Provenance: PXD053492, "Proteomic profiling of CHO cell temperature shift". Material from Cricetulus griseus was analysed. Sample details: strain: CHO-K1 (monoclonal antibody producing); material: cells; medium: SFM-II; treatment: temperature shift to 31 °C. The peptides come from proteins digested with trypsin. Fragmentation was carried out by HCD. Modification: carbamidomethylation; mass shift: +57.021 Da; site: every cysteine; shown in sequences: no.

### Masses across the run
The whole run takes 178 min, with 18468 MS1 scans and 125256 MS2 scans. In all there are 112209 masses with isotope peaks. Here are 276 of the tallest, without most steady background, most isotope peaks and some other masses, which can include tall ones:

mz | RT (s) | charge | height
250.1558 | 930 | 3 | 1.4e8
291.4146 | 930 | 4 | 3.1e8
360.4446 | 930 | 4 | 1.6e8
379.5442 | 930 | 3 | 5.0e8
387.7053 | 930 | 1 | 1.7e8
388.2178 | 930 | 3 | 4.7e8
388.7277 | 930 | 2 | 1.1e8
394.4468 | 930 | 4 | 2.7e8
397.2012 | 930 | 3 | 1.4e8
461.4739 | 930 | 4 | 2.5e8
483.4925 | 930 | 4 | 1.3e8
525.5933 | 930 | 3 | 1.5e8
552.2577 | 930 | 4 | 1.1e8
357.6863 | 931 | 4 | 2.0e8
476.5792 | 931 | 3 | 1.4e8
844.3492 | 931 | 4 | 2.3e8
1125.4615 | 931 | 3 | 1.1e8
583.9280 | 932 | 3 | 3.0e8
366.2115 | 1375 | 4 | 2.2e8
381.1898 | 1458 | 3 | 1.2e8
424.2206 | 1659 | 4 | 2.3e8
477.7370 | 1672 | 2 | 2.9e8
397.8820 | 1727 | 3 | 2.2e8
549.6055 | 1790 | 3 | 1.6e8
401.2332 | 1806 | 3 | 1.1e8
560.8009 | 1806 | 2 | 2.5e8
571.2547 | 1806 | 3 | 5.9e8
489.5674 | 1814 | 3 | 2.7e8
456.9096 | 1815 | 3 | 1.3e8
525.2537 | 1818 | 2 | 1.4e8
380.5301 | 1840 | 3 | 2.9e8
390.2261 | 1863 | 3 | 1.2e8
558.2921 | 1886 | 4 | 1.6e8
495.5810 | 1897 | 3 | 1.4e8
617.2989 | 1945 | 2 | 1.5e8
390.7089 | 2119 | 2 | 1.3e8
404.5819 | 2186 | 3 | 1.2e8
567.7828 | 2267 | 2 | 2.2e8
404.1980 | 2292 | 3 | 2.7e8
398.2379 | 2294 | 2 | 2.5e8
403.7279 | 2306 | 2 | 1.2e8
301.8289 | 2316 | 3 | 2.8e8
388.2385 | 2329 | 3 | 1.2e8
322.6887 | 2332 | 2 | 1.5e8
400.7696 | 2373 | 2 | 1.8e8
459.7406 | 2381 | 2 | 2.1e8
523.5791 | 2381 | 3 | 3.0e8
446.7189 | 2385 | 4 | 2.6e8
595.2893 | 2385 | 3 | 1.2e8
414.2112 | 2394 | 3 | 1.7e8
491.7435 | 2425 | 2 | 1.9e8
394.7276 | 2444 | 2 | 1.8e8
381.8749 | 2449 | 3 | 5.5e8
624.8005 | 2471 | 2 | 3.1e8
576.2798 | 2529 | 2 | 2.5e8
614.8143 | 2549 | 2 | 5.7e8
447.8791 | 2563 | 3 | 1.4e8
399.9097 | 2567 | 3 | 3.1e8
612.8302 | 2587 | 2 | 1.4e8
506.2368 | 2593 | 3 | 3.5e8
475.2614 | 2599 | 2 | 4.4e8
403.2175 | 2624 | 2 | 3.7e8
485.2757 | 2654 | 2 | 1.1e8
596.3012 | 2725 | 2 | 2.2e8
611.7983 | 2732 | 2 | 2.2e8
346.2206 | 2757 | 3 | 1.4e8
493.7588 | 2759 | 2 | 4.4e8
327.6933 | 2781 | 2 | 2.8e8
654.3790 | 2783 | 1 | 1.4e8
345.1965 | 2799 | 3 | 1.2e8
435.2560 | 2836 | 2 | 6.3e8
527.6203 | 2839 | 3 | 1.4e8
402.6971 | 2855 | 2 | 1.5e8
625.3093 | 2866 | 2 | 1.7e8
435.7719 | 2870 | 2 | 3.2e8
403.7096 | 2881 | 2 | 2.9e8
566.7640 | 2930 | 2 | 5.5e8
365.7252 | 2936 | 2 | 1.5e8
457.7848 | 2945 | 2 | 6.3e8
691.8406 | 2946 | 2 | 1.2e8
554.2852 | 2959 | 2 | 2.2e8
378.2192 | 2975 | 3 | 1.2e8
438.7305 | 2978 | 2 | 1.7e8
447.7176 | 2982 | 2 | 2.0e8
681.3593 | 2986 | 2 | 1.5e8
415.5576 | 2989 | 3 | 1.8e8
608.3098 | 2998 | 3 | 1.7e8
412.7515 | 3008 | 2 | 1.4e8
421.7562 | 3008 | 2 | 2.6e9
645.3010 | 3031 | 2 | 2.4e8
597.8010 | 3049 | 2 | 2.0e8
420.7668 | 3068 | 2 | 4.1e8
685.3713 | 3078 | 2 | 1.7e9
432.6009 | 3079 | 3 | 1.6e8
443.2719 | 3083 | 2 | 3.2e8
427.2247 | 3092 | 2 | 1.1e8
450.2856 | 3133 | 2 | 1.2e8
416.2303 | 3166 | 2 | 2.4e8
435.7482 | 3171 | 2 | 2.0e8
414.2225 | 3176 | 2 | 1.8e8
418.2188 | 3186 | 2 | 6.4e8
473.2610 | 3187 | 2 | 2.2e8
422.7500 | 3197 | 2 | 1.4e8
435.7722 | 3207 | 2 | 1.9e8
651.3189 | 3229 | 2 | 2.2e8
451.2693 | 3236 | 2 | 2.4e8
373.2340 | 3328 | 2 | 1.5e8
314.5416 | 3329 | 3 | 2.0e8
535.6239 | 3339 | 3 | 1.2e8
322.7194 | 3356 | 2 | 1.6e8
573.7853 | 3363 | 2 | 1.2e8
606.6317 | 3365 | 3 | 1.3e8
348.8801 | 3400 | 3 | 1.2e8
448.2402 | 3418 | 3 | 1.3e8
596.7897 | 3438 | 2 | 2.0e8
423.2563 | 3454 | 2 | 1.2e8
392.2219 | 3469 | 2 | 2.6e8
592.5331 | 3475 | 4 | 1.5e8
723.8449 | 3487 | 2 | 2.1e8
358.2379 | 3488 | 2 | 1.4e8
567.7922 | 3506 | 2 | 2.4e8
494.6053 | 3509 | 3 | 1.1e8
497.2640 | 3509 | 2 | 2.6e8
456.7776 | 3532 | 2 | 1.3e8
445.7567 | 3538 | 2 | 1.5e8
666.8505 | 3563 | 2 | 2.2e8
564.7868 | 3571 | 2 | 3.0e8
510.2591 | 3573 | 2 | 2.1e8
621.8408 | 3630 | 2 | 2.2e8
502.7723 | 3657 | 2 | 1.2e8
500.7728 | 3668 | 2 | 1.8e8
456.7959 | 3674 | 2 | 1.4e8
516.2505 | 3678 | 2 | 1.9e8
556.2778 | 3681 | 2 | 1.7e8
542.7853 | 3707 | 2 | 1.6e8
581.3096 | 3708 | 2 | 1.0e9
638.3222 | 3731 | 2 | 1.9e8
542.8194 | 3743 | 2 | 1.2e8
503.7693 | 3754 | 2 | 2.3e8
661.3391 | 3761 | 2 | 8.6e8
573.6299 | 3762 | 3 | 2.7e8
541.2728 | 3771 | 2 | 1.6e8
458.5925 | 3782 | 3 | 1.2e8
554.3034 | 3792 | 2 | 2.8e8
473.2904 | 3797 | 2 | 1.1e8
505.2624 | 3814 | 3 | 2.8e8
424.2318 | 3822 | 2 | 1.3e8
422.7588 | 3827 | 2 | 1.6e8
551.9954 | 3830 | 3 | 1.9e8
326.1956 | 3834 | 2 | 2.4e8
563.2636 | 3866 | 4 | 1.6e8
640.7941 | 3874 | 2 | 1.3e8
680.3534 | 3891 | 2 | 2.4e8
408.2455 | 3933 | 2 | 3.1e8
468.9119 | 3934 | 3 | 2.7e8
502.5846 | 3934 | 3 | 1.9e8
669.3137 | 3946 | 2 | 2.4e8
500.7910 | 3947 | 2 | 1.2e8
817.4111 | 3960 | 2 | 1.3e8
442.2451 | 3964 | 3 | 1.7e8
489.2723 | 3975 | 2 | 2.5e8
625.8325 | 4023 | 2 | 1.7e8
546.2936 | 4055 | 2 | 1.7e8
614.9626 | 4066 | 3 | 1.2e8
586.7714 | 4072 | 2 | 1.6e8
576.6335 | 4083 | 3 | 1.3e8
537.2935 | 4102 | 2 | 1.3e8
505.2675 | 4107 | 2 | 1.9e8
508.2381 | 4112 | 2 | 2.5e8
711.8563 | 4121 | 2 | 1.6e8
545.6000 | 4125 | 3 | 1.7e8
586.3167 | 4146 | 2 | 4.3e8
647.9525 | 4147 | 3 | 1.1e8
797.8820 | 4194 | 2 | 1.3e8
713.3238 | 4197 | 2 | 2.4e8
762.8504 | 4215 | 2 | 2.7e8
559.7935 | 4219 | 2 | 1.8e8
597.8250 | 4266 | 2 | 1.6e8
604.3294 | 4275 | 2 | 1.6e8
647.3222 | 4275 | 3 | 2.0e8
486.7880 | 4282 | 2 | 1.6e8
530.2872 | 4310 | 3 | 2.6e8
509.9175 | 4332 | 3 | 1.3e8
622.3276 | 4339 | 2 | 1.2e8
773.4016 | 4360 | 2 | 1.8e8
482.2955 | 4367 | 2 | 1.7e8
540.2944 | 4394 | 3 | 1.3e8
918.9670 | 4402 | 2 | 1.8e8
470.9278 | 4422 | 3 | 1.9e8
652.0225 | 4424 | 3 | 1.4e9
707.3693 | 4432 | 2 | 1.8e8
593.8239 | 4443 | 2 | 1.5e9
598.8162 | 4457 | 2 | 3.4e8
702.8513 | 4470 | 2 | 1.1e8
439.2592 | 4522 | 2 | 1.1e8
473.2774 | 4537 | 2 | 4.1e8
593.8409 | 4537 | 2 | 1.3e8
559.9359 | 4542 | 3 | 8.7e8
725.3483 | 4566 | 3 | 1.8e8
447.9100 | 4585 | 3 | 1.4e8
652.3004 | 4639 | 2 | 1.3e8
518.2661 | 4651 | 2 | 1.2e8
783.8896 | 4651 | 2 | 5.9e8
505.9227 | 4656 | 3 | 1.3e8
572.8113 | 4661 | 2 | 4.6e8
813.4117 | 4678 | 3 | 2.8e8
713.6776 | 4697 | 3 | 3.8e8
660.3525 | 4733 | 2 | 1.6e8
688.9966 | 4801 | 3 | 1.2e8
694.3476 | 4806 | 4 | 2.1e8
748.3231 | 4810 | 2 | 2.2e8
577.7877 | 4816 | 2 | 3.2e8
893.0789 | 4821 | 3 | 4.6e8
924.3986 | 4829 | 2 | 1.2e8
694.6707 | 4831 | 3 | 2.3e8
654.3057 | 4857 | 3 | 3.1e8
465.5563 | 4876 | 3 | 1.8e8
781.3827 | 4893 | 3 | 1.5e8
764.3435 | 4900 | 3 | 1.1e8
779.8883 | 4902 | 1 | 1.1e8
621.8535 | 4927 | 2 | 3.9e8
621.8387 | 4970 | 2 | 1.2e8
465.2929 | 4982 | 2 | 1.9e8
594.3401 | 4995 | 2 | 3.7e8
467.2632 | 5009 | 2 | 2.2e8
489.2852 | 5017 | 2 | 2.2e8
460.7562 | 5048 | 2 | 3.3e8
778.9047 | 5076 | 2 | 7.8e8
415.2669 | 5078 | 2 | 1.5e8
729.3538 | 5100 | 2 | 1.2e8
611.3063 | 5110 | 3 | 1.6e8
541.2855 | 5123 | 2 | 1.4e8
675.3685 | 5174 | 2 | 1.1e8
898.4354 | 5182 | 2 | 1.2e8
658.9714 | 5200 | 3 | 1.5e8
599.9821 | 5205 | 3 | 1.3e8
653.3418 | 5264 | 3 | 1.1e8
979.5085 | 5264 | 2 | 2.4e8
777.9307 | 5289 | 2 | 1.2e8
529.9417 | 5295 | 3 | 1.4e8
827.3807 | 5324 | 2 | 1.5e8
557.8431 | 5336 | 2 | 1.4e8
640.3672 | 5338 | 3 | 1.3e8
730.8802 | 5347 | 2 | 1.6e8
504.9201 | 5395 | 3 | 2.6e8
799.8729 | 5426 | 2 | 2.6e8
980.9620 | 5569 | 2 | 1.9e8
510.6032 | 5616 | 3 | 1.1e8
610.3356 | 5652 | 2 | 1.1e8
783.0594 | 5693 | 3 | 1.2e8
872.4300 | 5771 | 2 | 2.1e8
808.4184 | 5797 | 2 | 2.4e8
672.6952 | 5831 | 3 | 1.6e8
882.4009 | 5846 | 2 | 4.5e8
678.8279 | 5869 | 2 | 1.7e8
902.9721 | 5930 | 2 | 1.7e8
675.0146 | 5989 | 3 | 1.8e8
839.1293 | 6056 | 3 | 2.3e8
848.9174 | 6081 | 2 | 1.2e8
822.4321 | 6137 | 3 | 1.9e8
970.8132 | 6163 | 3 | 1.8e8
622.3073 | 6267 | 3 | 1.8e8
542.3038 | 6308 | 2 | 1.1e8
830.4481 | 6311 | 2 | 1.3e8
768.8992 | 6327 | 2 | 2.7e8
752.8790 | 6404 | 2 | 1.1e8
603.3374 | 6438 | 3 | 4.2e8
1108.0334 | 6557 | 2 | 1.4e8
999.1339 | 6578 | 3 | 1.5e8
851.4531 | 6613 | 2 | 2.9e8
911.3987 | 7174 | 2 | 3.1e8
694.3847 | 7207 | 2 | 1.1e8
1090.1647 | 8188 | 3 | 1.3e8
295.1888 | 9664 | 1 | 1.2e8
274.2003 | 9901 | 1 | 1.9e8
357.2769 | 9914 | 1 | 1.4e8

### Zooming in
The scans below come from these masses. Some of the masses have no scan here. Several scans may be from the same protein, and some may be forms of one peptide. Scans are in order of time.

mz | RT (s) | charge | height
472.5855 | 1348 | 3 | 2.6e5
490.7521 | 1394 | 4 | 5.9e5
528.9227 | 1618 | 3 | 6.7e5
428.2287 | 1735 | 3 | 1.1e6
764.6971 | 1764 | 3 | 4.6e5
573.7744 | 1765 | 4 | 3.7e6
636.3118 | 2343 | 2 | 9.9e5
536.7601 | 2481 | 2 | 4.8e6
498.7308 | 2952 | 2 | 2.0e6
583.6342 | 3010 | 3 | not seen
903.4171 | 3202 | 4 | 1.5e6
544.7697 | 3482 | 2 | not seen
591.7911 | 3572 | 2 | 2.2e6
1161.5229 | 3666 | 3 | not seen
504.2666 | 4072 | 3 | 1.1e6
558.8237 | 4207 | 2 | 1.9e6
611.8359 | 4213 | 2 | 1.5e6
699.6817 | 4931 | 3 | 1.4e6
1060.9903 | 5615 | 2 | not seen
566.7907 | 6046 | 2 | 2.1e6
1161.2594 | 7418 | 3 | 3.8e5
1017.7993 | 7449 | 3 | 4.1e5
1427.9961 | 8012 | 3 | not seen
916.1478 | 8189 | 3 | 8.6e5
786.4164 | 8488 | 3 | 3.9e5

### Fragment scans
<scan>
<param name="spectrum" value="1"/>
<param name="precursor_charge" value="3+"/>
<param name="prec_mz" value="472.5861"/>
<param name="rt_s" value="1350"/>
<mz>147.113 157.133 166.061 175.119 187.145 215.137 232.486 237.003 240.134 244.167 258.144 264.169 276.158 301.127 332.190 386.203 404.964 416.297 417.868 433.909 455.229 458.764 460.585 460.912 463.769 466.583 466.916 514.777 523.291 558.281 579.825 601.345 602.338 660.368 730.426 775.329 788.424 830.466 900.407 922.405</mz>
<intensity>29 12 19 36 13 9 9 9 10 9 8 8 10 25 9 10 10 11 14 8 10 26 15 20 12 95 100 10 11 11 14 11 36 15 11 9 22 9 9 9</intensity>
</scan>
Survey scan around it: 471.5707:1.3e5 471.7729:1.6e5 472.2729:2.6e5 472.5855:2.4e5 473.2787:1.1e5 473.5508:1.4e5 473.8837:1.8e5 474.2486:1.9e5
Assigned peaks: 175.119: y1; 240.134: internal EK-H2O; 258.144: internal EK; 264.169: y4-H2O^2; 386.203: y6-NH3^2; 416.297: y3; 458.764: y7^2; 466.583: p-H2O^3; 466.916: p-NH3^3; 514.777: y8-NH3^2; 579.825: y9^2; 660.368: y5; 788.424: y6
What it could be:
- QELEKQDELKR, probability 0.99
Source protein: Cullin-associated NEDD8-dissociated protein 2 isoform X2 (Cand2, A0A9J7K0A8)

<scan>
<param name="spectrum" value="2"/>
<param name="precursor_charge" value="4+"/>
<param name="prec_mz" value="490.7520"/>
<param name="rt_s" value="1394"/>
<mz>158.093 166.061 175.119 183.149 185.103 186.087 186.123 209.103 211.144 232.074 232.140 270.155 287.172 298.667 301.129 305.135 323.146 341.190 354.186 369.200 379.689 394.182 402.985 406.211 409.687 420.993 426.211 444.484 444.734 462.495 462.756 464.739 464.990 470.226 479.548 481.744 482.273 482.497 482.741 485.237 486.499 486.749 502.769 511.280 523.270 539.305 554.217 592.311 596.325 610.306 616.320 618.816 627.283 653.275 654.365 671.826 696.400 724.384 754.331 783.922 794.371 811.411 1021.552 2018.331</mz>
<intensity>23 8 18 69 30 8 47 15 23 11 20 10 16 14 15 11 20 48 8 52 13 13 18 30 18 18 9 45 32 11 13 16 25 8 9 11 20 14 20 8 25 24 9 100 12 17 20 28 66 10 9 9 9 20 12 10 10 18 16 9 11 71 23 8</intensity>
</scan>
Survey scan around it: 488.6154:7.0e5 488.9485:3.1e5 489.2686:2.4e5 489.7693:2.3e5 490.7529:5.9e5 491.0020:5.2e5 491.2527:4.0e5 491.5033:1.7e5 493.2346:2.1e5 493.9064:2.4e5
Assigned peaks: 158.093: a2; 175.119: y1; 183.149: internal PI-CO; 185.103: y3^2; 186.087: b2; 186.123: internal GK; 209.103: internal AH; 211.144: internal PI; 232.074: internal AC; 232.140: y2; 270.155: y5^2; 287.172: internal TGK; 298.667: y6^2; 305.135: b3-H2O; 323.146: b3; 341.190: y10^3; 354.186: y7-NH3^2; 369.200: y3; 394.182: b4; 406.211: y8^2; 444.484: y17^4; 444.734: y17^4+i; 462.756: y9^2; 470.226: b9^2; 486.499: p-NH3^4; 486.749: p-NH3^4+i; 502.769: y10-NH3^2; 511.280: y10^2; 539.305: y5; 554.217: b5; 592.311: y17^3; 596.325: y6; 618.816: b12^2; 653.275: b6; 654.365: y13^2; 724.384: y7; 754.331: b7; 811.411: y8; 1021.552: y10
What it could be:
- NAHACVTGKPISQGGIHGR, probability 0.99
Source protein: Glutamate dehydrogenase 1, mitochondrial (Glud1, A0A8C2MML4)

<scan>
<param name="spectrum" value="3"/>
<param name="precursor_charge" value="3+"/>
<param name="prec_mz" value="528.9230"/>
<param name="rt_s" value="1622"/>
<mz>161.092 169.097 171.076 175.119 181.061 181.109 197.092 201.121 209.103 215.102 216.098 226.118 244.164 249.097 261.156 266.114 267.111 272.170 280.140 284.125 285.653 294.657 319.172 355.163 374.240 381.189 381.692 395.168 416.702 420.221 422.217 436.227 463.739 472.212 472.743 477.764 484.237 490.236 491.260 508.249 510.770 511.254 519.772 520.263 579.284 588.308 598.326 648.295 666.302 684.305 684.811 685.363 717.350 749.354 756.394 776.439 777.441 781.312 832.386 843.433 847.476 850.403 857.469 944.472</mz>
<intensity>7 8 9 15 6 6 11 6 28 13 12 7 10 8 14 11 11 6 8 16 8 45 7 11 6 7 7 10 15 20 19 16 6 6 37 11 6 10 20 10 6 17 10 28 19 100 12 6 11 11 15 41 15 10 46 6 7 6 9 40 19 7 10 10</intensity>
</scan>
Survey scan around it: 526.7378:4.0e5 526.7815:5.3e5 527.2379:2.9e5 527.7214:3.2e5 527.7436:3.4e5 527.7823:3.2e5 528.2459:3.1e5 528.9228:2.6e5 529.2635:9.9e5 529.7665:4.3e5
Assigned peaks: 175.119: y1; 249.097: b2-H2O; 267.111: b2; 285.653: y6-H2O^2; 294.657: y6^2; 319.172: y3; 395.168: b3; 420.221: y4; 490.236: b4-H2O; 491.260: y5; 508.249: b4; 579.284: b5; 588.308: y6; 717.350: y7; 749.354: b7-H2O; 850.403: b8-H2O
What it could be:
- EHQLASTTEPATGSR, probability 0.99
Source protein: Protein ZNRD2 (Znrd2, G3IGT5)

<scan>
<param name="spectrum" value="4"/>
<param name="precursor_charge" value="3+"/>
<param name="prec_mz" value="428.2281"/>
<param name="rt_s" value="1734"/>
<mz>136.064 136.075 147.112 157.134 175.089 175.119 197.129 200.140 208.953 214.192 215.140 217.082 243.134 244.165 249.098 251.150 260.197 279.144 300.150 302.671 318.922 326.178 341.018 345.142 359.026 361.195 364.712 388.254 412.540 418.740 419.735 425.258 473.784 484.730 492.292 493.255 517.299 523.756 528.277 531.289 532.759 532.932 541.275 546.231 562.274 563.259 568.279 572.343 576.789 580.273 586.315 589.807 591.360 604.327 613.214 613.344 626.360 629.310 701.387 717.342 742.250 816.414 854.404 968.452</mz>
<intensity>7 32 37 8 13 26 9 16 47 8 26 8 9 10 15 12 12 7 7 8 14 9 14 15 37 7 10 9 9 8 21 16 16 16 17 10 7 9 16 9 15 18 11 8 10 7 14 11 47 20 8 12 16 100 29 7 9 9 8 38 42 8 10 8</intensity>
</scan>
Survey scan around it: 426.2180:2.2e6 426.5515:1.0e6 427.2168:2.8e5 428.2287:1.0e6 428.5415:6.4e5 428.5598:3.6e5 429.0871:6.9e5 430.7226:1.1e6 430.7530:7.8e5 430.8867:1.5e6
Assigned peaks: 147.112: y1; 200.140: a2; 260.197: y2; 302.671: y5^2; 345.142: internal SEQ; 388.254: y3; 493.255: b4; 517.299: y4; 528.277: y9^2; 562.274: b5-H2O; 563.259: b5-NH3; 580.273: b5; 586.315: y5-H2O; 604.327: y5
What it could be:
- NIHQSVSEQIK, probability 0.99
Source protein: calcium/calmodulin-dependent protein kinase (Camk1, G3GX92)

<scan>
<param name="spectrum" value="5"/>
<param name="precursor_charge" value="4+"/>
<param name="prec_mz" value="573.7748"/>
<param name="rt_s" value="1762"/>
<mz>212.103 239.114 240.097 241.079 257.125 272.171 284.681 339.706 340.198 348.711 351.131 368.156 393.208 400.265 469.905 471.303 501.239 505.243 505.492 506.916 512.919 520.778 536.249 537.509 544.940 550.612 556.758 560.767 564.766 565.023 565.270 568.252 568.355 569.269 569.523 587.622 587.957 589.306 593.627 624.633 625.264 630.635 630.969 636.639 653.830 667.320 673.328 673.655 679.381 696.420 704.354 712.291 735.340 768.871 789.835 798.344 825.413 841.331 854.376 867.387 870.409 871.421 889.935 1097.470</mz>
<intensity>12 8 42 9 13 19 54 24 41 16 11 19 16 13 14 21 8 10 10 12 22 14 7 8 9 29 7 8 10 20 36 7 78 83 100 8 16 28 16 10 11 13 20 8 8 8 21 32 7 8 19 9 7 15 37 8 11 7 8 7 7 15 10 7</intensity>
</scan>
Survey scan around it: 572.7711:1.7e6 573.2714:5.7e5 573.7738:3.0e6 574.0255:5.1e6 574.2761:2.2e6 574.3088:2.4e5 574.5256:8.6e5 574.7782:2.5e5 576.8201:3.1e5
Assigned peaks: 239.114: b2-H2O; 240.097: b2-NH3; 257.125: b2; 272.171: y2; 284.681: y5^2; 340.198: y6-NH3^2; 348.711: y6^2; 368.156: b3-NH3; 393.208: y11^3; 400.265: y3; 469.905: y13^3; 471.303: y4; 512.919: y14^3; 520.778: y10^2; 550.612: y15^3; 568.355: y5; 569.269: p-H2O^4; 569.523: p-NH3^4; 589.306: y11^2; 593.627: y16^3; 625.264: b5-H2O; 636.639: y17^3; 653.830: y12^2; 679.381: y6-NH3; 696.420: y6; 704.354: y13^2; 768.871: y14^2; 789.835: b14-H2O^2; 825.413: y15^2; 867.387: b7-H2O; 889.935: y16^2; 1097.470: b9-H2O
What it could be:
- QQQEELETEHGTADQPAKPR, probability 0.99
Source protein: Bystin isoform X2 (LOC100772765, A0A9J7F7U7)

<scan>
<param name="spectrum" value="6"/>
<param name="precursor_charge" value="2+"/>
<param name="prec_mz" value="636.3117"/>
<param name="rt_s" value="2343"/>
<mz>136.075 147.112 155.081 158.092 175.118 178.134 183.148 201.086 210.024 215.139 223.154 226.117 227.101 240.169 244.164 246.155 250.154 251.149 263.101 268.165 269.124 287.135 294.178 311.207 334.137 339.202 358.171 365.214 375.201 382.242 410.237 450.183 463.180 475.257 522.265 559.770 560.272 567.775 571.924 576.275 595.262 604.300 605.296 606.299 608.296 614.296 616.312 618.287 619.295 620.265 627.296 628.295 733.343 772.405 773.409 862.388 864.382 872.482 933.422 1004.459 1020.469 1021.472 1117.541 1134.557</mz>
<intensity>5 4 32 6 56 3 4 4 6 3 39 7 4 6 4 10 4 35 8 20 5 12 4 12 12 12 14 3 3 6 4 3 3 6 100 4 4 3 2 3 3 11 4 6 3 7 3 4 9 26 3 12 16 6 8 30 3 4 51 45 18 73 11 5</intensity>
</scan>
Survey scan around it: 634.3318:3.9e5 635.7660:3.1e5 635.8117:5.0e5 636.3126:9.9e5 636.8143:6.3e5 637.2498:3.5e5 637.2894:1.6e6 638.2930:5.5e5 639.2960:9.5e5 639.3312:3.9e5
Assigned peaks: 155.081: b2; 158.092: y1-NH3; 175.118: y1; 201.086: internal AE; 240.169: a3; 246.155: y2; 250.154: b3-H2O; 268.165: b3; 311.207: a4; 339.202: b4; 358.171: y6-H2O^2; 382.242: a5; 410.237: b5; 475.257: y4; 604.300: y5; 733.343: y6; 862.388: y7; 933.422: y8; 1004.459: y9; 1117.541: y10
What it could be:
- GPLAAEEETQAR, probability 0.99
Source protein: Choline/ethanolamine transporter FLVCR1 (Flvcr1, A0A8C2MU85)

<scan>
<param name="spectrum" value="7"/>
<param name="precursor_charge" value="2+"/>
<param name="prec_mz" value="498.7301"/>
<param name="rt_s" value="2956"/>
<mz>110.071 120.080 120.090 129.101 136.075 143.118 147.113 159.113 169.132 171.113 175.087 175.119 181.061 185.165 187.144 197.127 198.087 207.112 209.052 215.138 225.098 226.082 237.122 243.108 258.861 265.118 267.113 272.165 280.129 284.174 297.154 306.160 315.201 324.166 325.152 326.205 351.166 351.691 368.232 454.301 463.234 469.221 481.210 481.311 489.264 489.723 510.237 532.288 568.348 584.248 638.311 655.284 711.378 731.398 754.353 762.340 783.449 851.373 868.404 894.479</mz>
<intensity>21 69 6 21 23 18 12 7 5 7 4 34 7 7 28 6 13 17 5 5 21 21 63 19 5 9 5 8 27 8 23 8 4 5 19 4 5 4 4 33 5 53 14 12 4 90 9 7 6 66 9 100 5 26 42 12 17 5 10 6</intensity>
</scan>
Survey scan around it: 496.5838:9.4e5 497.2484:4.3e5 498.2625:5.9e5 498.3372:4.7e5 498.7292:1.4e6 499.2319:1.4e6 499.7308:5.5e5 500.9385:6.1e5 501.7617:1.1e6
Assigned peaks: none made
What it could be: unassigned

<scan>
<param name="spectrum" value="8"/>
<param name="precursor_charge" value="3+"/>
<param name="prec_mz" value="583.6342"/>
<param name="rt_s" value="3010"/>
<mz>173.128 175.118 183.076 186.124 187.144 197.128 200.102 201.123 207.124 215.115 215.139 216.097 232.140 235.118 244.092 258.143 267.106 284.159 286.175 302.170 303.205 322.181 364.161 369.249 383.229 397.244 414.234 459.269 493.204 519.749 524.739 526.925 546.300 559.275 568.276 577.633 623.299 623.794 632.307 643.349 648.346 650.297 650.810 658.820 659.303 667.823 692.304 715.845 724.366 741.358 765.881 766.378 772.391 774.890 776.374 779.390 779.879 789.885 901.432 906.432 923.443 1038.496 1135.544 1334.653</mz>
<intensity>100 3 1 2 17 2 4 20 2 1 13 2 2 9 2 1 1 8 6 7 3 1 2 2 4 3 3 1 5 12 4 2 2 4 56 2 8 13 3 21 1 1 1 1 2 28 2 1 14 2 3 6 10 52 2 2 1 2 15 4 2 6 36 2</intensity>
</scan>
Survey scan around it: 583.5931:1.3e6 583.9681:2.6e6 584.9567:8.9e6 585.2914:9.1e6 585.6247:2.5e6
Assigned peaks: 173.128: a2; 175.118: y1; 187.144: internal IT-CO; 197.128: internal IT-H2O; 200.102: internal AQ; 201.123: b2; 207.124: internal PH-CO; 215.115: y2-NH3; 215.139: internal IT; 216.097: internal SGA; 232.140: y2; 235.118: internal PH; 267.106: internal HE; 284.159: b3-H2O; 286.175: internal TLA; 302.170: b3; 322.181: y7^2; 364.161: internal PHE; 397.244: b4-H2O; 414.234: internal TLAQ; 459.269: y5; 493.204: internal PHEE; 519.749: y10^2; 546.300: y6; 559.275: y11-H2O^2; 568.276: y11^2; 577.633: p-H2O^3; 623.299: y12-H2O^2; 623.794: y12-NH3^2; 632.307: y12^2; 643.349: y7; 658.820: y13-H2O^2; 659.303: y13-NH3^2; 667.823: y13^2; 715.845: y14-NH3^2; 724.366: y14^2; 765.881: y15-H2O^2; 766.378: y15-NH3^2; 772.391: y8; 774.890: y15^2; 901.432: y9; 1038.496: y10; 1135.544: y11; 1334.653: y13
What it could be:
- SITLAQPHEEPSGAVGR, probability 0.99
Source protein: ATP-dependent RNA helicase DDX54 (Ddx54, A0A9J7FYM8)

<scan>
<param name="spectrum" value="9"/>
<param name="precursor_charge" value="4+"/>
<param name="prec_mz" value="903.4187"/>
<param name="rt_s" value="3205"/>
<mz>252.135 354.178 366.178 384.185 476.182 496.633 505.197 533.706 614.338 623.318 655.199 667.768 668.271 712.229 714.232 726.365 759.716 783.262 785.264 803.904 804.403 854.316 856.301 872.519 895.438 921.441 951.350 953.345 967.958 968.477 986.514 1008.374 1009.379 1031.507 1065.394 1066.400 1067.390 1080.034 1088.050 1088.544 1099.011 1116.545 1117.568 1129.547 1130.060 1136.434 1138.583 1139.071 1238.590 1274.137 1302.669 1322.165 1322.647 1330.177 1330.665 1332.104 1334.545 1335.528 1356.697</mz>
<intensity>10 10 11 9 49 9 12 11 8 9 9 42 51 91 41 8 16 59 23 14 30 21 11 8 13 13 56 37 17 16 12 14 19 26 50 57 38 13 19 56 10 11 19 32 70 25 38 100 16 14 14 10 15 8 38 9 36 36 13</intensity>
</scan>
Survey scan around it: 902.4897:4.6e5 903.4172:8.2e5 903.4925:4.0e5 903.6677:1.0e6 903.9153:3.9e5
Assigned peaks: 354.178: internal GQPA; 384.185: internal QPAS; 476.182: y8^2; 655.199: y4; 667.768: y13^2; 668.271: y13^2+i; 712.229: y5; 783.262: y6; 854.316: y7; 951.350: y8; 1008.374: y9; 1009.379: y9+i; 1031.507: b20^2; 1065.394: y10; 1066.400: y10+i; 1088.050: b21^2; 1088.544: b21^2+i; 1129.547: b22-H2O^2; 1130.060: b22-NH3^2; 1136.434: y11; 1138.583: b22^2; 1330.177: b27^2; 1334.545: y13
What it could be:
- KLQLGTSQEGQGQPASHGEQLTPTAGGPAAGCCCR with an M+1 precursor, probability 0.65
- KLQ(deam)LGTSQEGQGQPASHGEQLTPTAGGPAAGCCCR, probability 0.10
- KLQLGTSQ(deam)EGQGQPASHGEQLTPTAGGPAAGCCCR, probability 0.05
Either deamidation, or the instrument picked a heavier isotope.
Source protein: calcium/calmodulin-dependent protein kinase (Camk1, G3GX92)

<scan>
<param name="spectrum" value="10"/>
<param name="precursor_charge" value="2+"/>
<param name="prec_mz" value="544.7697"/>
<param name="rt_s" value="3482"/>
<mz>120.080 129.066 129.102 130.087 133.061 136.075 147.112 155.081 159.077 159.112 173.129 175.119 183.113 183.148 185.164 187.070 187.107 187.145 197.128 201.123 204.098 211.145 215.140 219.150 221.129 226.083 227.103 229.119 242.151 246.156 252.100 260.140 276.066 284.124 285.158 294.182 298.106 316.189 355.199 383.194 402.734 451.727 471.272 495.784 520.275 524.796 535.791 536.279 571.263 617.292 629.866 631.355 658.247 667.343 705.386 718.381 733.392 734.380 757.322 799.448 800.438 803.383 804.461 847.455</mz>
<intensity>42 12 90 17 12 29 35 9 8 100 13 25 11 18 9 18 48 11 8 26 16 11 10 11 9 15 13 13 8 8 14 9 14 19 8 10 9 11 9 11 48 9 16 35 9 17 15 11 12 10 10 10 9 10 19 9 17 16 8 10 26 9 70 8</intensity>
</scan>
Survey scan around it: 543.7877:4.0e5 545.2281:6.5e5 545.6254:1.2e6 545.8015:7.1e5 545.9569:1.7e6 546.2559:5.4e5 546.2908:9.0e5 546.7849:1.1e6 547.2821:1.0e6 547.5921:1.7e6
Assigned peaks: none made
What it could be: no reliable match

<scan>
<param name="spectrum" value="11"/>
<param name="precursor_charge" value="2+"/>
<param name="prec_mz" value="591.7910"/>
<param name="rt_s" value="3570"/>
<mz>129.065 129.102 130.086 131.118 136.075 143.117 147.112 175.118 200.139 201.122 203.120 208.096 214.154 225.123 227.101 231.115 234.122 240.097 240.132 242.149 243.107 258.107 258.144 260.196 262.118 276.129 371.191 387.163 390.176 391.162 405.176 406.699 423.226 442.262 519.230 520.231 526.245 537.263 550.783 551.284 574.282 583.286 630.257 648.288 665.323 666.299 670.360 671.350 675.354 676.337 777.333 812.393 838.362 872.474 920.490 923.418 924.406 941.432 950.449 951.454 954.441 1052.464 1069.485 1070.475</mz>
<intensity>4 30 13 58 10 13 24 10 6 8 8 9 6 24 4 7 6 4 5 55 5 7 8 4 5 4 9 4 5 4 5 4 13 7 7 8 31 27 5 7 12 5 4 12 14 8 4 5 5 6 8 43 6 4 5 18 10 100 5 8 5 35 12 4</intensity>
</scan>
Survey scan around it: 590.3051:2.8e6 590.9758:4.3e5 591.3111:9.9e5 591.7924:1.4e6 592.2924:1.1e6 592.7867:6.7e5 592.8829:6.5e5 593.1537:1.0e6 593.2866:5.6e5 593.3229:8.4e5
Assigned peaks: 129.102: y1-H2O; 130.086: y1-NH3; 147.112: y1; 214.154: a2; 225.123: b2-NH3; 234.122: internal NF-CO; 240.097: internal QE-H2O; 242.149: b2; 243.107: internal QN; 258.107: internal QE; 258.144: y2-H2O; 262.118: internal NF; 371.191: b3; 387.163: internal QEF-H2O; 390.176: internal FQN; 391.162: internal NFE; 405.176: internal QEF; 406.699: y6^2; 423.226: y3; 526.245: y8-H2O^2; 537.263: y4; 665.323: y5; 812.393: y6; 923.418: y7-H2O; 924.406: y7-NH3; 941.432: y7; 1052.464: y8-NH3; 1069.485: y8
What it could be:
- LQEFQNFEK, probability 0.99
Source protein: Mitofusin-1 isoform X1 (Mfn1, A0A9J7F5F1)

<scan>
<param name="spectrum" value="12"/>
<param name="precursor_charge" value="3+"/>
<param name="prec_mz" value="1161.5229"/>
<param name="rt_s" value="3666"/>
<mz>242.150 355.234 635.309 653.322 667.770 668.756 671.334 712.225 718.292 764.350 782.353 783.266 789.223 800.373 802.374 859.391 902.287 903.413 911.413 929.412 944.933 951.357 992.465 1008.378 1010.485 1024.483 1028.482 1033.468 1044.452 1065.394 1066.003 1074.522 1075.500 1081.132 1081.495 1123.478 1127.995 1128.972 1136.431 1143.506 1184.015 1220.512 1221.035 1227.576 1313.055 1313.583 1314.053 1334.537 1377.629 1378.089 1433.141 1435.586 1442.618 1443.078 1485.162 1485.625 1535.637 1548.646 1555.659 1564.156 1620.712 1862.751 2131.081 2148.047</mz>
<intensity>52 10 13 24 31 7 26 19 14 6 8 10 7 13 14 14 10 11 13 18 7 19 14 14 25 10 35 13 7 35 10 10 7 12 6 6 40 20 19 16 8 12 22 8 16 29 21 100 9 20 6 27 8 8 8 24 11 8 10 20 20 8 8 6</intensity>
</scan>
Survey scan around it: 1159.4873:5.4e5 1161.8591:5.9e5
Assigned peaks: 242.150: b2; 355.234: b3; 667.770: y13^2; 712.225: y5; 718.292: y14^2; 783.266: y6; 903.413: b18^2; 951.357: y8; 1008.378: y9; 1024.483: b10-H2O; 1065.394: y10; 1066.003: b21-NH3^2; 1074.522: b21^2; 1127.995: y22^2; 1136.431: y11; 1220.512: y24^2; 1227.576: b12; 1313.055: y26^2; 1334.537: y13; 1435.586: y14; 1485.162: y29^2; 1535.637: y30^2; 1548.646: y15; 1555.659: y31-NH3^2; 1564.156: y31^2; 1620.712: y32^2; 1862.751: y18; 2148.047: b21
What it could be:
- LQLGTSQEGQGQPASHGEQLTPTAGGPAAGCCCR with an M+1 precursor, probability 0.99
Source protein: calcium/calmodulin-dependent protein kinase (Camk1, G3GX92)

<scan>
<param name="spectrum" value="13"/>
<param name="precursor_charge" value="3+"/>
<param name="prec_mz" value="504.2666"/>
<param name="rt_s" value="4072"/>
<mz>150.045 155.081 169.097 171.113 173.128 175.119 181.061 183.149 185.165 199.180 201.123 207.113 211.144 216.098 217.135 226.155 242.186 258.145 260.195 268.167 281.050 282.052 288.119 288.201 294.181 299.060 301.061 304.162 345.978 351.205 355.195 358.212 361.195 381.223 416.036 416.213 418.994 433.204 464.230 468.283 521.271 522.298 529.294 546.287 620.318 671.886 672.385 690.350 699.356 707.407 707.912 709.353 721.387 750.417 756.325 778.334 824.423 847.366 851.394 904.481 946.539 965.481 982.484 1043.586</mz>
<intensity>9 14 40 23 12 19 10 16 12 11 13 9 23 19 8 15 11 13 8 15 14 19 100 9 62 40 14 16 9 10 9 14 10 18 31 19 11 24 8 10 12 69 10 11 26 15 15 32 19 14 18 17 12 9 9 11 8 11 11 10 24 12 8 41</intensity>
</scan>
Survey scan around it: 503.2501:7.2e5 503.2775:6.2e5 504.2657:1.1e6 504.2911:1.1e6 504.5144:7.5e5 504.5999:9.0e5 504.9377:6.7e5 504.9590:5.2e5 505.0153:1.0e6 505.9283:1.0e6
Assigned peaks: 171.113: b2; 288.119: y3; 304.162: b6^2; 351.205: b4-H2O; 416.213: y4; 521.271: y9^2; 529.294: y5; 620.318: y11^2; 690.350: y13-H2O^2; 699.356: y13^2; 851.394: b8-H2O; 904.481: y8; 982.484: b9
What it could be:
- IGTPTHDFILKPGD, probability 0.99
Source protein: Bifunctional lysine-specific demethylase and histidyl-hydroxylase (Riox2, A0A061I8U2)

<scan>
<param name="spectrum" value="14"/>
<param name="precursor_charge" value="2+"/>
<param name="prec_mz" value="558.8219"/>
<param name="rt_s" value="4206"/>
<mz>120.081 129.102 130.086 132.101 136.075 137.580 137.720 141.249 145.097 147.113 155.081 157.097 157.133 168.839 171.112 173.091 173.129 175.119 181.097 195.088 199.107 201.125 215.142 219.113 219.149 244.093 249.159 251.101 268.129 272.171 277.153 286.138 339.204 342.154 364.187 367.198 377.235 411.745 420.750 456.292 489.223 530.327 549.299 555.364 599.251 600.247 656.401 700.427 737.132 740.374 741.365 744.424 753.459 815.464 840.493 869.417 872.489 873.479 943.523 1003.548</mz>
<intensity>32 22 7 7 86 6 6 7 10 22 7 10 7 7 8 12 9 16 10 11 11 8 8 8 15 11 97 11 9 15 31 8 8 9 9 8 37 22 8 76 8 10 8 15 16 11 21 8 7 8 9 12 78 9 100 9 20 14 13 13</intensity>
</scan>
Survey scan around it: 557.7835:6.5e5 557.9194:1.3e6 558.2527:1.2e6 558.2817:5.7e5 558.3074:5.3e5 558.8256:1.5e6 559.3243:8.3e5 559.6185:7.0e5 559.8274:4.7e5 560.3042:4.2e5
Assigned peaks: 136.075: immonium Y; 171.112: internal PT-CO; 173.129: internal TV-CO; 175.119: y1; 181.097: internal PT-H2O; 199.107: internal PT; 201.125: internal TV; 249.159: a2; 251.101: internal YS; 268.129: internal SPT-H2O; 277.153: b2; 286.138: internal SPT; 364.187: b3; 377.235: y7^2; 411.745: y8-H2O^2; 420.750: y8^2; 456.292: y4; 555.364: y5; 656.401: y6; 753.459: y7; 840.493: y8; 1003.548: y9
What it could be:
- LYSPTVPLAR, probability 0.99
Source protein: Bifunctional lysine-specific demethylase and histidyl-hydroxylase (Riox2, A0A061I8U2)

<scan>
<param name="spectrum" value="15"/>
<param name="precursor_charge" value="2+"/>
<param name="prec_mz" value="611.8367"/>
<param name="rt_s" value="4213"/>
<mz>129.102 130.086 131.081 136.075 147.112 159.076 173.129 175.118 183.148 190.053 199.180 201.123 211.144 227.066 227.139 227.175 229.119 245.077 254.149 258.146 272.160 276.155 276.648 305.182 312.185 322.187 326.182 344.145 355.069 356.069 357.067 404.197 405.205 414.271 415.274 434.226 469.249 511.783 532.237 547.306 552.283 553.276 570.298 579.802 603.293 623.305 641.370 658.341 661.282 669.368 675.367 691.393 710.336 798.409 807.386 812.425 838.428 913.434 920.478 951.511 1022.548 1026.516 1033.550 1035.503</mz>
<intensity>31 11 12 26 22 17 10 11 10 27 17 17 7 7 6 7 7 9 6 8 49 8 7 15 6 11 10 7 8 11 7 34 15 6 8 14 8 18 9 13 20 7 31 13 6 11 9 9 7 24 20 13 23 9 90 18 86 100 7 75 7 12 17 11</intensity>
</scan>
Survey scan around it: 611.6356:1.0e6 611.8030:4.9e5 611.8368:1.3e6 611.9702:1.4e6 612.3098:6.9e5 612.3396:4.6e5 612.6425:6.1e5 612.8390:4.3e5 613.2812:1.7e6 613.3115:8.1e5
Assigned peaks: 129.102: y1-H2O; 130.086: y1-NH3; 131.081: a2; 136.075: immonium Y; 147.112: y1; 159.076: b2; 254.149: b3-H2O; 272.160: b3; 305.182: y3; 434.226: y4; 547.306: y5; 658.341: y6-NH3; 675.367: y6; 838.428: y7; 951.511: y8
What it could be:
- TGIIYQIEGTK, probability 0.99
Source protein: Calcium activated nucleotidase 1 (Cant1, A0A8C2MGA9)
Likely co-fragmented peptide: SRGPATVEDLPSAFEEK (3+), giving 276.155: y2; 469.249: b5; 570.298: b6; 623.305: y5; 669.368: b7; 710.336: y6; 798.409: b8; 807.386: y7; 913.434: b9; 1026.516: b10; 1035.503: y9

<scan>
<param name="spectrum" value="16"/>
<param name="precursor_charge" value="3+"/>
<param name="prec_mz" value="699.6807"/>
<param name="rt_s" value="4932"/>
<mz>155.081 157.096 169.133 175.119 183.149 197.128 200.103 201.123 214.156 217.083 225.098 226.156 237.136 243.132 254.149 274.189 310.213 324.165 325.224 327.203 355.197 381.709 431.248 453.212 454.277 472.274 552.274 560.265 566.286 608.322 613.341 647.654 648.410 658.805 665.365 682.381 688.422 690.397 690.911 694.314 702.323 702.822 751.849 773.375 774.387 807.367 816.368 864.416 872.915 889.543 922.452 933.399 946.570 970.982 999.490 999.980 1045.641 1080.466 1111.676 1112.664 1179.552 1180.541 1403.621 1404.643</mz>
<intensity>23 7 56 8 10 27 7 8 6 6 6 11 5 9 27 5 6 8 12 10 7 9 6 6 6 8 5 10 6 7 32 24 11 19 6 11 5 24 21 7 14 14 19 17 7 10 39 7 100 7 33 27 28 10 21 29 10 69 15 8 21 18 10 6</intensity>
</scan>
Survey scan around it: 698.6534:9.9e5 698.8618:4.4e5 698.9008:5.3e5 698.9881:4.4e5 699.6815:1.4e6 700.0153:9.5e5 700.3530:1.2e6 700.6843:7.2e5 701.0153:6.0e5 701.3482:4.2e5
Assigned peaks: 155.081: internal GP; 157.096: b2; 169.133: internal PV-CO; 175.119: y1; 197.128: internal PV; 225.098: internal SH; 226.156: a3; 237.136: internal HV; 243.132: internal LE; 254.149: b3; 274.189: y2; 310.213: internal PVL; 324.165: internal VSH; 453.212: internal EVSH; 613.341: y5; 647.654: y16^3; 658.805: y10^2; 702.323: y11^2; 702.822: y11^2+i; 751.849: y12^2; 773.375: y6; 807.367: y13-H2O^2; 816.368: y13^2; 864.416: y14-NH3^2; 872.915: y14^2; 922.452: y15^2; 933.399: y7; 970.982: y16^2; 999.490: y17^2; 1080.466: y8; 1179.552: y9; 1403.621: y11
What it could be:
- VGPVLEVSHVFCCPNQVR, probability 0.99
Source protein: Elongator complex protein 2 (Elp2, A0A8C2LN87)
Likely co-fragmented peptide: SGPIVGGALPPPPIK (2+), giving 355.197: b4; 648.410: y6; 946.570: y10; 1045.641: y11

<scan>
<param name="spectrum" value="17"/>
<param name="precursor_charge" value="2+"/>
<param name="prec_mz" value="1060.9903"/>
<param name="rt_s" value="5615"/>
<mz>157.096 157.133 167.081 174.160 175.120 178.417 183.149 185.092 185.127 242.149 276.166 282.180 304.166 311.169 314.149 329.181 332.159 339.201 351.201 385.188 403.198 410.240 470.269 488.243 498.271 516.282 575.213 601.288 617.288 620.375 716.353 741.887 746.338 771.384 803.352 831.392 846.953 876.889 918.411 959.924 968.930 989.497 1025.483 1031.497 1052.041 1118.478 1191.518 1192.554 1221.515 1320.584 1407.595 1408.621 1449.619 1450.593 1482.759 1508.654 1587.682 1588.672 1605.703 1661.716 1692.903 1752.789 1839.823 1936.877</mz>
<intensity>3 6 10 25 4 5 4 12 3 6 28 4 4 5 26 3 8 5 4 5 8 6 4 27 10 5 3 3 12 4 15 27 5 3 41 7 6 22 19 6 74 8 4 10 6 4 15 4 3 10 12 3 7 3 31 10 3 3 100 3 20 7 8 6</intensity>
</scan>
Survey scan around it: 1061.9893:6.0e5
Assigned peaks: 157.096: internal PS-CO; 157.133: a2; 167.081: internal PS-H2O; 175.120: y1; 185.092: internal PS; 185.127: b2; 276.166: y2; 282.180: b3; 314.149: internal PSF-H2O; 332.159: internal PSF; 351.201: b4-H2O; 488.243: y4; 498.271: b5-H2O; 516.282: b5; 575.213: internal PTSEC; 617.288: y5; 716.353: y6; 803.352: y14^2; 831.392: y7; 876.889: y15^2; 918.411: y8; 959.924: y17-H2O^2; 968.930: y17^2; 1025.483: y18^2; 1031.497: y9; 1191.518: y10; 1320.584: y11; 1407.595: y12; 1508.654: y13; 1587.682: y14-H2O; 1588.672: y14-NH3; 1605.703: y14; 1752.789: y15; 1839.823: y16; 1936.877: y17
What it could be:
- ALPSFPTSECISDVEPDTR, probability 0.99
Source protein: ATP-dependent RNA helicase DDX54 (Ddx54, A0A9J7FYM8)

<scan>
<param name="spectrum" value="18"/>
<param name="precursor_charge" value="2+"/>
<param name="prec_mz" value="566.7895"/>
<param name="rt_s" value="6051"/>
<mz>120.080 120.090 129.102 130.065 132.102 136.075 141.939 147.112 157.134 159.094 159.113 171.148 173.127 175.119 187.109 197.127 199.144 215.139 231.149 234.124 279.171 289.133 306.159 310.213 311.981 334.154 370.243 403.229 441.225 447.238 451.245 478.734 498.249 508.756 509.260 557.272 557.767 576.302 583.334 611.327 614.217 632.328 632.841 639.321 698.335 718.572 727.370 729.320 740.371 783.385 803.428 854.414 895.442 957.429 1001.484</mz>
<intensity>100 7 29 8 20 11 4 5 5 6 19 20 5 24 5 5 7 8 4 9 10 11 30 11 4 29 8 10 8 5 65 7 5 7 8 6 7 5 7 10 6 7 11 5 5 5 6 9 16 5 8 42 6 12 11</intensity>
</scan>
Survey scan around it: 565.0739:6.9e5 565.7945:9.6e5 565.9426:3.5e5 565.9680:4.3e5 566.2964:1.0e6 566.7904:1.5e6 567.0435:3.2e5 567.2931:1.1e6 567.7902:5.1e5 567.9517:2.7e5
Assigned peaks: 120.080: immonium F; 129.102: a2; 132.102: y1; 279.171: y2; 441.225: b4; 498.249: b5; 583.334: a6; 611.327: b6; 740.371: b7; 854.414: b8; 1001.484: b9
What it could be:
- GVFHGIENFI, probability 0.99
Source protein: Glutamate dehydrogenase 1, mitochondrial (Glud1, A0A8C2MML4)

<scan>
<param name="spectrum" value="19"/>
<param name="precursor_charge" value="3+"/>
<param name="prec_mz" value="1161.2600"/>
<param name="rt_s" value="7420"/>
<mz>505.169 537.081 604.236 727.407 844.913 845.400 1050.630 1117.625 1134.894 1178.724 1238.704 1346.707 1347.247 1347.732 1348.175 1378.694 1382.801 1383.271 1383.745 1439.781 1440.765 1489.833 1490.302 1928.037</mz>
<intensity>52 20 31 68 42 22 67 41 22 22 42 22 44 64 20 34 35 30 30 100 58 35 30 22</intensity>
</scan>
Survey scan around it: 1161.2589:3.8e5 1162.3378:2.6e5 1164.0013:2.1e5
Assigned peaks: 505.169: b4; 604.236: b5; 727.407: y7; 1050.630: y10; 1117.625: y20^2; 1178.724: y11; 1347.247: y24^2; 1439.781: y26^2
What it could be:
- CTNEVNASMLQSQQEIIEN(deam)LKPLLPAGIQNK, probability 0.25
- CTNEVNASMLQSQQ(deam)EIIENLKPLLPAGIQNK, probability 0.15
- CTNEVNASMLQSQ(deam)QEIIENLKPLLPAGIQNK, probability 0.15
Positional isomers that this scan does not fully resolve.
Source protein: Mitofusin-1 isoform X1 (Mfn1, A0A9J7F5F1), if the peptide is right

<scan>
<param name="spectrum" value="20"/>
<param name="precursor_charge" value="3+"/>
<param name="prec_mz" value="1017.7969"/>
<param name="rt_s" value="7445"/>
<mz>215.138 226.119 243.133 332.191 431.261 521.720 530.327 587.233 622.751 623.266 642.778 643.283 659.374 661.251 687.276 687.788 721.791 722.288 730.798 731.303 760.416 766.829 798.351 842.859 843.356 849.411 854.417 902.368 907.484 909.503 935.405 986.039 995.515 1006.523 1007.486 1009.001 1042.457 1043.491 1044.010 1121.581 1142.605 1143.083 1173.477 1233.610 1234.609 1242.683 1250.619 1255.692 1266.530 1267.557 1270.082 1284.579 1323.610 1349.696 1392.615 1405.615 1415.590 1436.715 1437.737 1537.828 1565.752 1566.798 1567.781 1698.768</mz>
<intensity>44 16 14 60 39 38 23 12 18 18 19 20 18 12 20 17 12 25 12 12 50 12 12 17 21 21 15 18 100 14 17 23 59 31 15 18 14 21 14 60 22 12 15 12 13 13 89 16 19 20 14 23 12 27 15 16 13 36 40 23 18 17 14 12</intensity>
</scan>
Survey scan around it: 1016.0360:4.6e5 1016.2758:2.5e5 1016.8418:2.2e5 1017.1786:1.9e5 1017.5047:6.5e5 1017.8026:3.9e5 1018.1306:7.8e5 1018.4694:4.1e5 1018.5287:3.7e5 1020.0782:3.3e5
Assigned peaks: 215.138: a2; 226.119: internal PQ; 243.133: b2; 332.191: y3; 431.261: y4; 530.327: y5; 642.778: b11^2; 643.283: b11^2+i; 659.374: y6; 760.416: y7; 842.859: b15-H2O^2; 843.356: b15-H2O^2+i; 854.417: b7; 907.484: y8; 1121.581: y10; 1233.610: y11-NH3; 1234.609: y11-NH3+i; 1250.619: y11; 1266.530: b11-H2O; 1349.696: y12; 1415.590: b12; 1436.715: y13; 1565.752: y14
What it could be:
- ELPQKEEGEEDMAESVEDVFTEVVGQK, probability 0.99
Source protein: ATP-dependent RNA helicase DDX54 (Ddx54, A0A9J7FYM8)

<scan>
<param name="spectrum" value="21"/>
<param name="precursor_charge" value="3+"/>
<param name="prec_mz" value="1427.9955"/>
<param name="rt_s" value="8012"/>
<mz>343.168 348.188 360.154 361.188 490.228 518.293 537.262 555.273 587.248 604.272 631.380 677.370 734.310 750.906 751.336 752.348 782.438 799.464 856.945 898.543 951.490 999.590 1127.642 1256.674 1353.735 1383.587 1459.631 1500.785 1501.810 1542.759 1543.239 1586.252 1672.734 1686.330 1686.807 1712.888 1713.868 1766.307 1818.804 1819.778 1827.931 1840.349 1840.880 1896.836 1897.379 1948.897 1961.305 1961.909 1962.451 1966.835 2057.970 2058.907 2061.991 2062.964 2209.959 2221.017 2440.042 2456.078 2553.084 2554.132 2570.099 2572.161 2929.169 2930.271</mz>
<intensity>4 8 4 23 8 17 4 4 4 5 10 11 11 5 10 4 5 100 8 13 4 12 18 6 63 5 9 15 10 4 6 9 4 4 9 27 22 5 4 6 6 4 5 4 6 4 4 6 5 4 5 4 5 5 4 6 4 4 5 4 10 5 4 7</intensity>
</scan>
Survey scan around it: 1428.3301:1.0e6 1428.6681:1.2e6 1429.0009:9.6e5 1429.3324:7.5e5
Assigned peaks: 348.188: y3; 360.154: internal PDF; 361.188: b3; 490.228: b4; 518.293: y5; 555.273: internal PEGATV; 587.248: b5-NH3; 604.272: b5; 631.380: y6; 677.370: y14^2; 734.310: b6-NH3; 750.906: y15^2; 751.336: b6; 782.438: y8-NH3; 799.464: y8; 856.945: y17^2; 898.543: y9; 999.590: y10; 1127.642: y12; 1256.674: y13; 1353.735: y14; 1383.587: b12; 1500.785: y15; 1542.759: y29^2; 1586.252: y30^2; 1686.330: y32^2; 1712.888: y17; 1766.307: y33^2; 1818.804: b16-NH3; 1827.931: y18; 1948.897: b17; 2057.970: y20; 2061.991: b18; 2221.017: y21; 2553.084: b22-NH3; 2570.099: b22
What it could be:
- NFVENFCSISGQSLDHLLYDDDPDFPEGATVPALGLSNK, probability 0.99
Source protein: Elongator complex protein 2 (Elp2, A0A8C2LN87)

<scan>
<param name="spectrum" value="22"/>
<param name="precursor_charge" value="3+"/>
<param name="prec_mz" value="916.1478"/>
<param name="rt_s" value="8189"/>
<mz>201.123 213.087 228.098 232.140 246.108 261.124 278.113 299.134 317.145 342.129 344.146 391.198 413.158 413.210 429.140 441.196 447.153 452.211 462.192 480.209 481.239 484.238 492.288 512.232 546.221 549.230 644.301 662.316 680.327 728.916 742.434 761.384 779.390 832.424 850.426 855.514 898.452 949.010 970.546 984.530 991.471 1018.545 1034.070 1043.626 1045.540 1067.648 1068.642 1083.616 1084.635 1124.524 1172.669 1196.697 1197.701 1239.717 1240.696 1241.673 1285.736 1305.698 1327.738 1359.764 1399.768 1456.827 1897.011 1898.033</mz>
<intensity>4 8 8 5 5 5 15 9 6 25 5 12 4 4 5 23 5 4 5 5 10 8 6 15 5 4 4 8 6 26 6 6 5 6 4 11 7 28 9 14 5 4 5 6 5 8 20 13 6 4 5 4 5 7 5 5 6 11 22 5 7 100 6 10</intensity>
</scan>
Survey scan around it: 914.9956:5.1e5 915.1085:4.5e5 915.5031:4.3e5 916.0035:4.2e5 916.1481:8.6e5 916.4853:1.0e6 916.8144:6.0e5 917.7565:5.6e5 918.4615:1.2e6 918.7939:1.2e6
Assigned peaks: 201.123: internal SL; 213.087: internal PD; 228.098: b3-H2O; 232.140: y2; 246.108: b3; 261.124: internal PY; 299.134: b4-H2O; 317.145: b4; 342.129: internal PDE; 344.146: internal DEV; 441.196: internal PDEV; 452.211: a5; 462.192: b5-H2O; 480.209: b5; 492.288: y4; 549.230: b6-H2O; 662.316: b7-H2O; 680.327: b7; 728.916: y12^2; 742.434: y6; 761.384: b8-H2O; 779.390: b8; 832.424: b9-H2O; 850.426: b9; 855.514: y7; 949.010: y16^2; 970.546: y8; 984.530: y17^2; 1034.070: y18^2; 1083.616: y9; 1196.697: y10; 1197.701: y10+i; 1359.764: y11; 1456.827: y12; 1897.011: y16
What it could be:
- SGTAYSLVAPDEVPYLLDLHLFLGR, probability 0.99
Source protein: ATP-dependent RNA helicase DDX54 (Ddx54, A0A9J7FYM8)

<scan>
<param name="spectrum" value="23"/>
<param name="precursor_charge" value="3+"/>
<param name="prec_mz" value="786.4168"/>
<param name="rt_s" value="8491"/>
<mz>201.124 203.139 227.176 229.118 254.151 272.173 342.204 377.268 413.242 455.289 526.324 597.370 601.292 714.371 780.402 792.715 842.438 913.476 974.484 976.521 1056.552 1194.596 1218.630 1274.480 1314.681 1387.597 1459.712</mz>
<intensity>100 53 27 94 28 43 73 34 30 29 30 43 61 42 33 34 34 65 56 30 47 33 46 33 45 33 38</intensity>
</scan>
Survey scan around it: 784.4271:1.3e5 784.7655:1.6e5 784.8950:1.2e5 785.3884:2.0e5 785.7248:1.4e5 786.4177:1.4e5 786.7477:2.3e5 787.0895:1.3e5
Assigned peaks: 272.173: y2; 601.292: y5; 714.371: y6; 842.438: y7; 913.476: y8; 974.484: b10; 1056.552: y19-H2O^2; 1218.630: b12; 1314.681: b13-NH3
What it could be:
- VGAGNLSDFLPFLLAQIEAEPR, probability 0.90
Source protein: Cullin-associated NEDD8-dissociated protein 2 isoform X2 (Cand2, A0A9J7K0A8)

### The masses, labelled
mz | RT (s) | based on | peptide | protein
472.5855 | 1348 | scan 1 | QELEKQDELKR | Cand2
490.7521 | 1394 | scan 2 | NAHACVTGKPISQGGIHGR | Glud1
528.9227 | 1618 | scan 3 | EHQLASTTEPATGSR | Znrd2
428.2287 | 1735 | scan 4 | NIHQSVSEQIK | Camk1
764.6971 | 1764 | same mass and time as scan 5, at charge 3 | QQQEELETEHGTADQPAKPR | Bystin isoform X2 (A0A9J7F7U7)
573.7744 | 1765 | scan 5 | QQQEELETEHGTADQPAKPR | Bystin isoform X2 (A0A9J7F7U7)
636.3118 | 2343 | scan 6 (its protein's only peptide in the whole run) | GPLAAEEETQAR | Flvcr1 (rests on one peptide)
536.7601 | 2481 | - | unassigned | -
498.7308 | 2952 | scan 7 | unassigned | -
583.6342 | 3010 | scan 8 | SITLAQPHEEPSGAVGR | Ddx54
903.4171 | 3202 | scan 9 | KLQLGTSQEGQGQPASHGEQLTPTAGGPAAGCCCR with an M+1 precursor (uncertain) | Camk1
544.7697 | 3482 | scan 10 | unassigned | -
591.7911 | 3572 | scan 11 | LQEFQNFEK | Mfn1
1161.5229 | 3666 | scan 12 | LQLGTSQEGQGQPASHGEQLTPTAGGPAAGCCCR with an M+1 precursor | Camk1
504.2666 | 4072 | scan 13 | IGTPTHDFILKPGD | Riox2
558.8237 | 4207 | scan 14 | LYSPTVPLAR | Riox2
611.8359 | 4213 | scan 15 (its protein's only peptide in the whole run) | TGIIYQIEGTK | Cant1 (rests on one peptide)
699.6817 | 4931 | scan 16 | VGPVLEVSHVFCCPNQVR | Elp2
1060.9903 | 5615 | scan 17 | ALPSFPTSECISDVEPDTR | Ddx54
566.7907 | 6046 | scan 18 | GVFHGIENFI | Glud1
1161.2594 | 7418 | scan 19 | CTNEVNASMLQSQQEIIEN(deam)LKPLLPAGIQNK (only a guess) | Mfn1, if the peptide is right
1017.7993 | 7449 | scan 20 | ELPQKEEGEEDMAESVEDVFTEVVGQK | Ddx54
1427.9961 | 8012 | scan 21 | NFVENFCSISGQSLDHLLYDDDPDFPEGATVPALGLSNK | Elp2
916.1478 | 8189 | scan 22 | SGTAYSLVAPDEVPYLLDLHLFLGR | Ddx54
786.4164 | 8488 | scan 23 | VGAGNLSDFLPFLLAQIEAEPR | Cand2

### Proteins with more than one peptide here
- Scans 1 and 23: 2 peptides of Cullin-associated NEDD8-dissociated protein 2 isoform X2 (Cand2, A0A9J7K0A8). These scans cover residues 888-909 and 1169-1179 of its 1236 residues.
- Scans 2 and 18: 2 peptides of Glutamate dehydrogenase 1, mitochondrial (Glud1, A0A8C2MML4). These scans cover residues 250-268 and 275-284 of its 558 residues.
- Scans 4, 9 and 12: 3 peptides of calcium/calmodulin-dependent protein kinase (Camk1, G3GX92). These scans cover residues 285-295 and 318-352 of its 374 residues.
- Scans 8, 17, 20 and 22: 4 peptides of ATP-dependent RNA helicase DDX54 (Ddx54, A0A9J7FYM8). These scans cover residues 63-81, 434-475 and 622-648 of its 877 residues.
- Scans 13 and 14: 2 peptides of Bifunctional lysine-specific demethylase and histidyl-hydroxylase (Riox2, A0A061I8U2). These scans cover residues 198-207 and 217-230 of its 465 residues.
- Scans 16 and 21: 2 peptides of Elongator complex protein 2 (Elp2, A0A8C2LN87). These scans cover residues 2-19 and 468-506 of its 833 residues.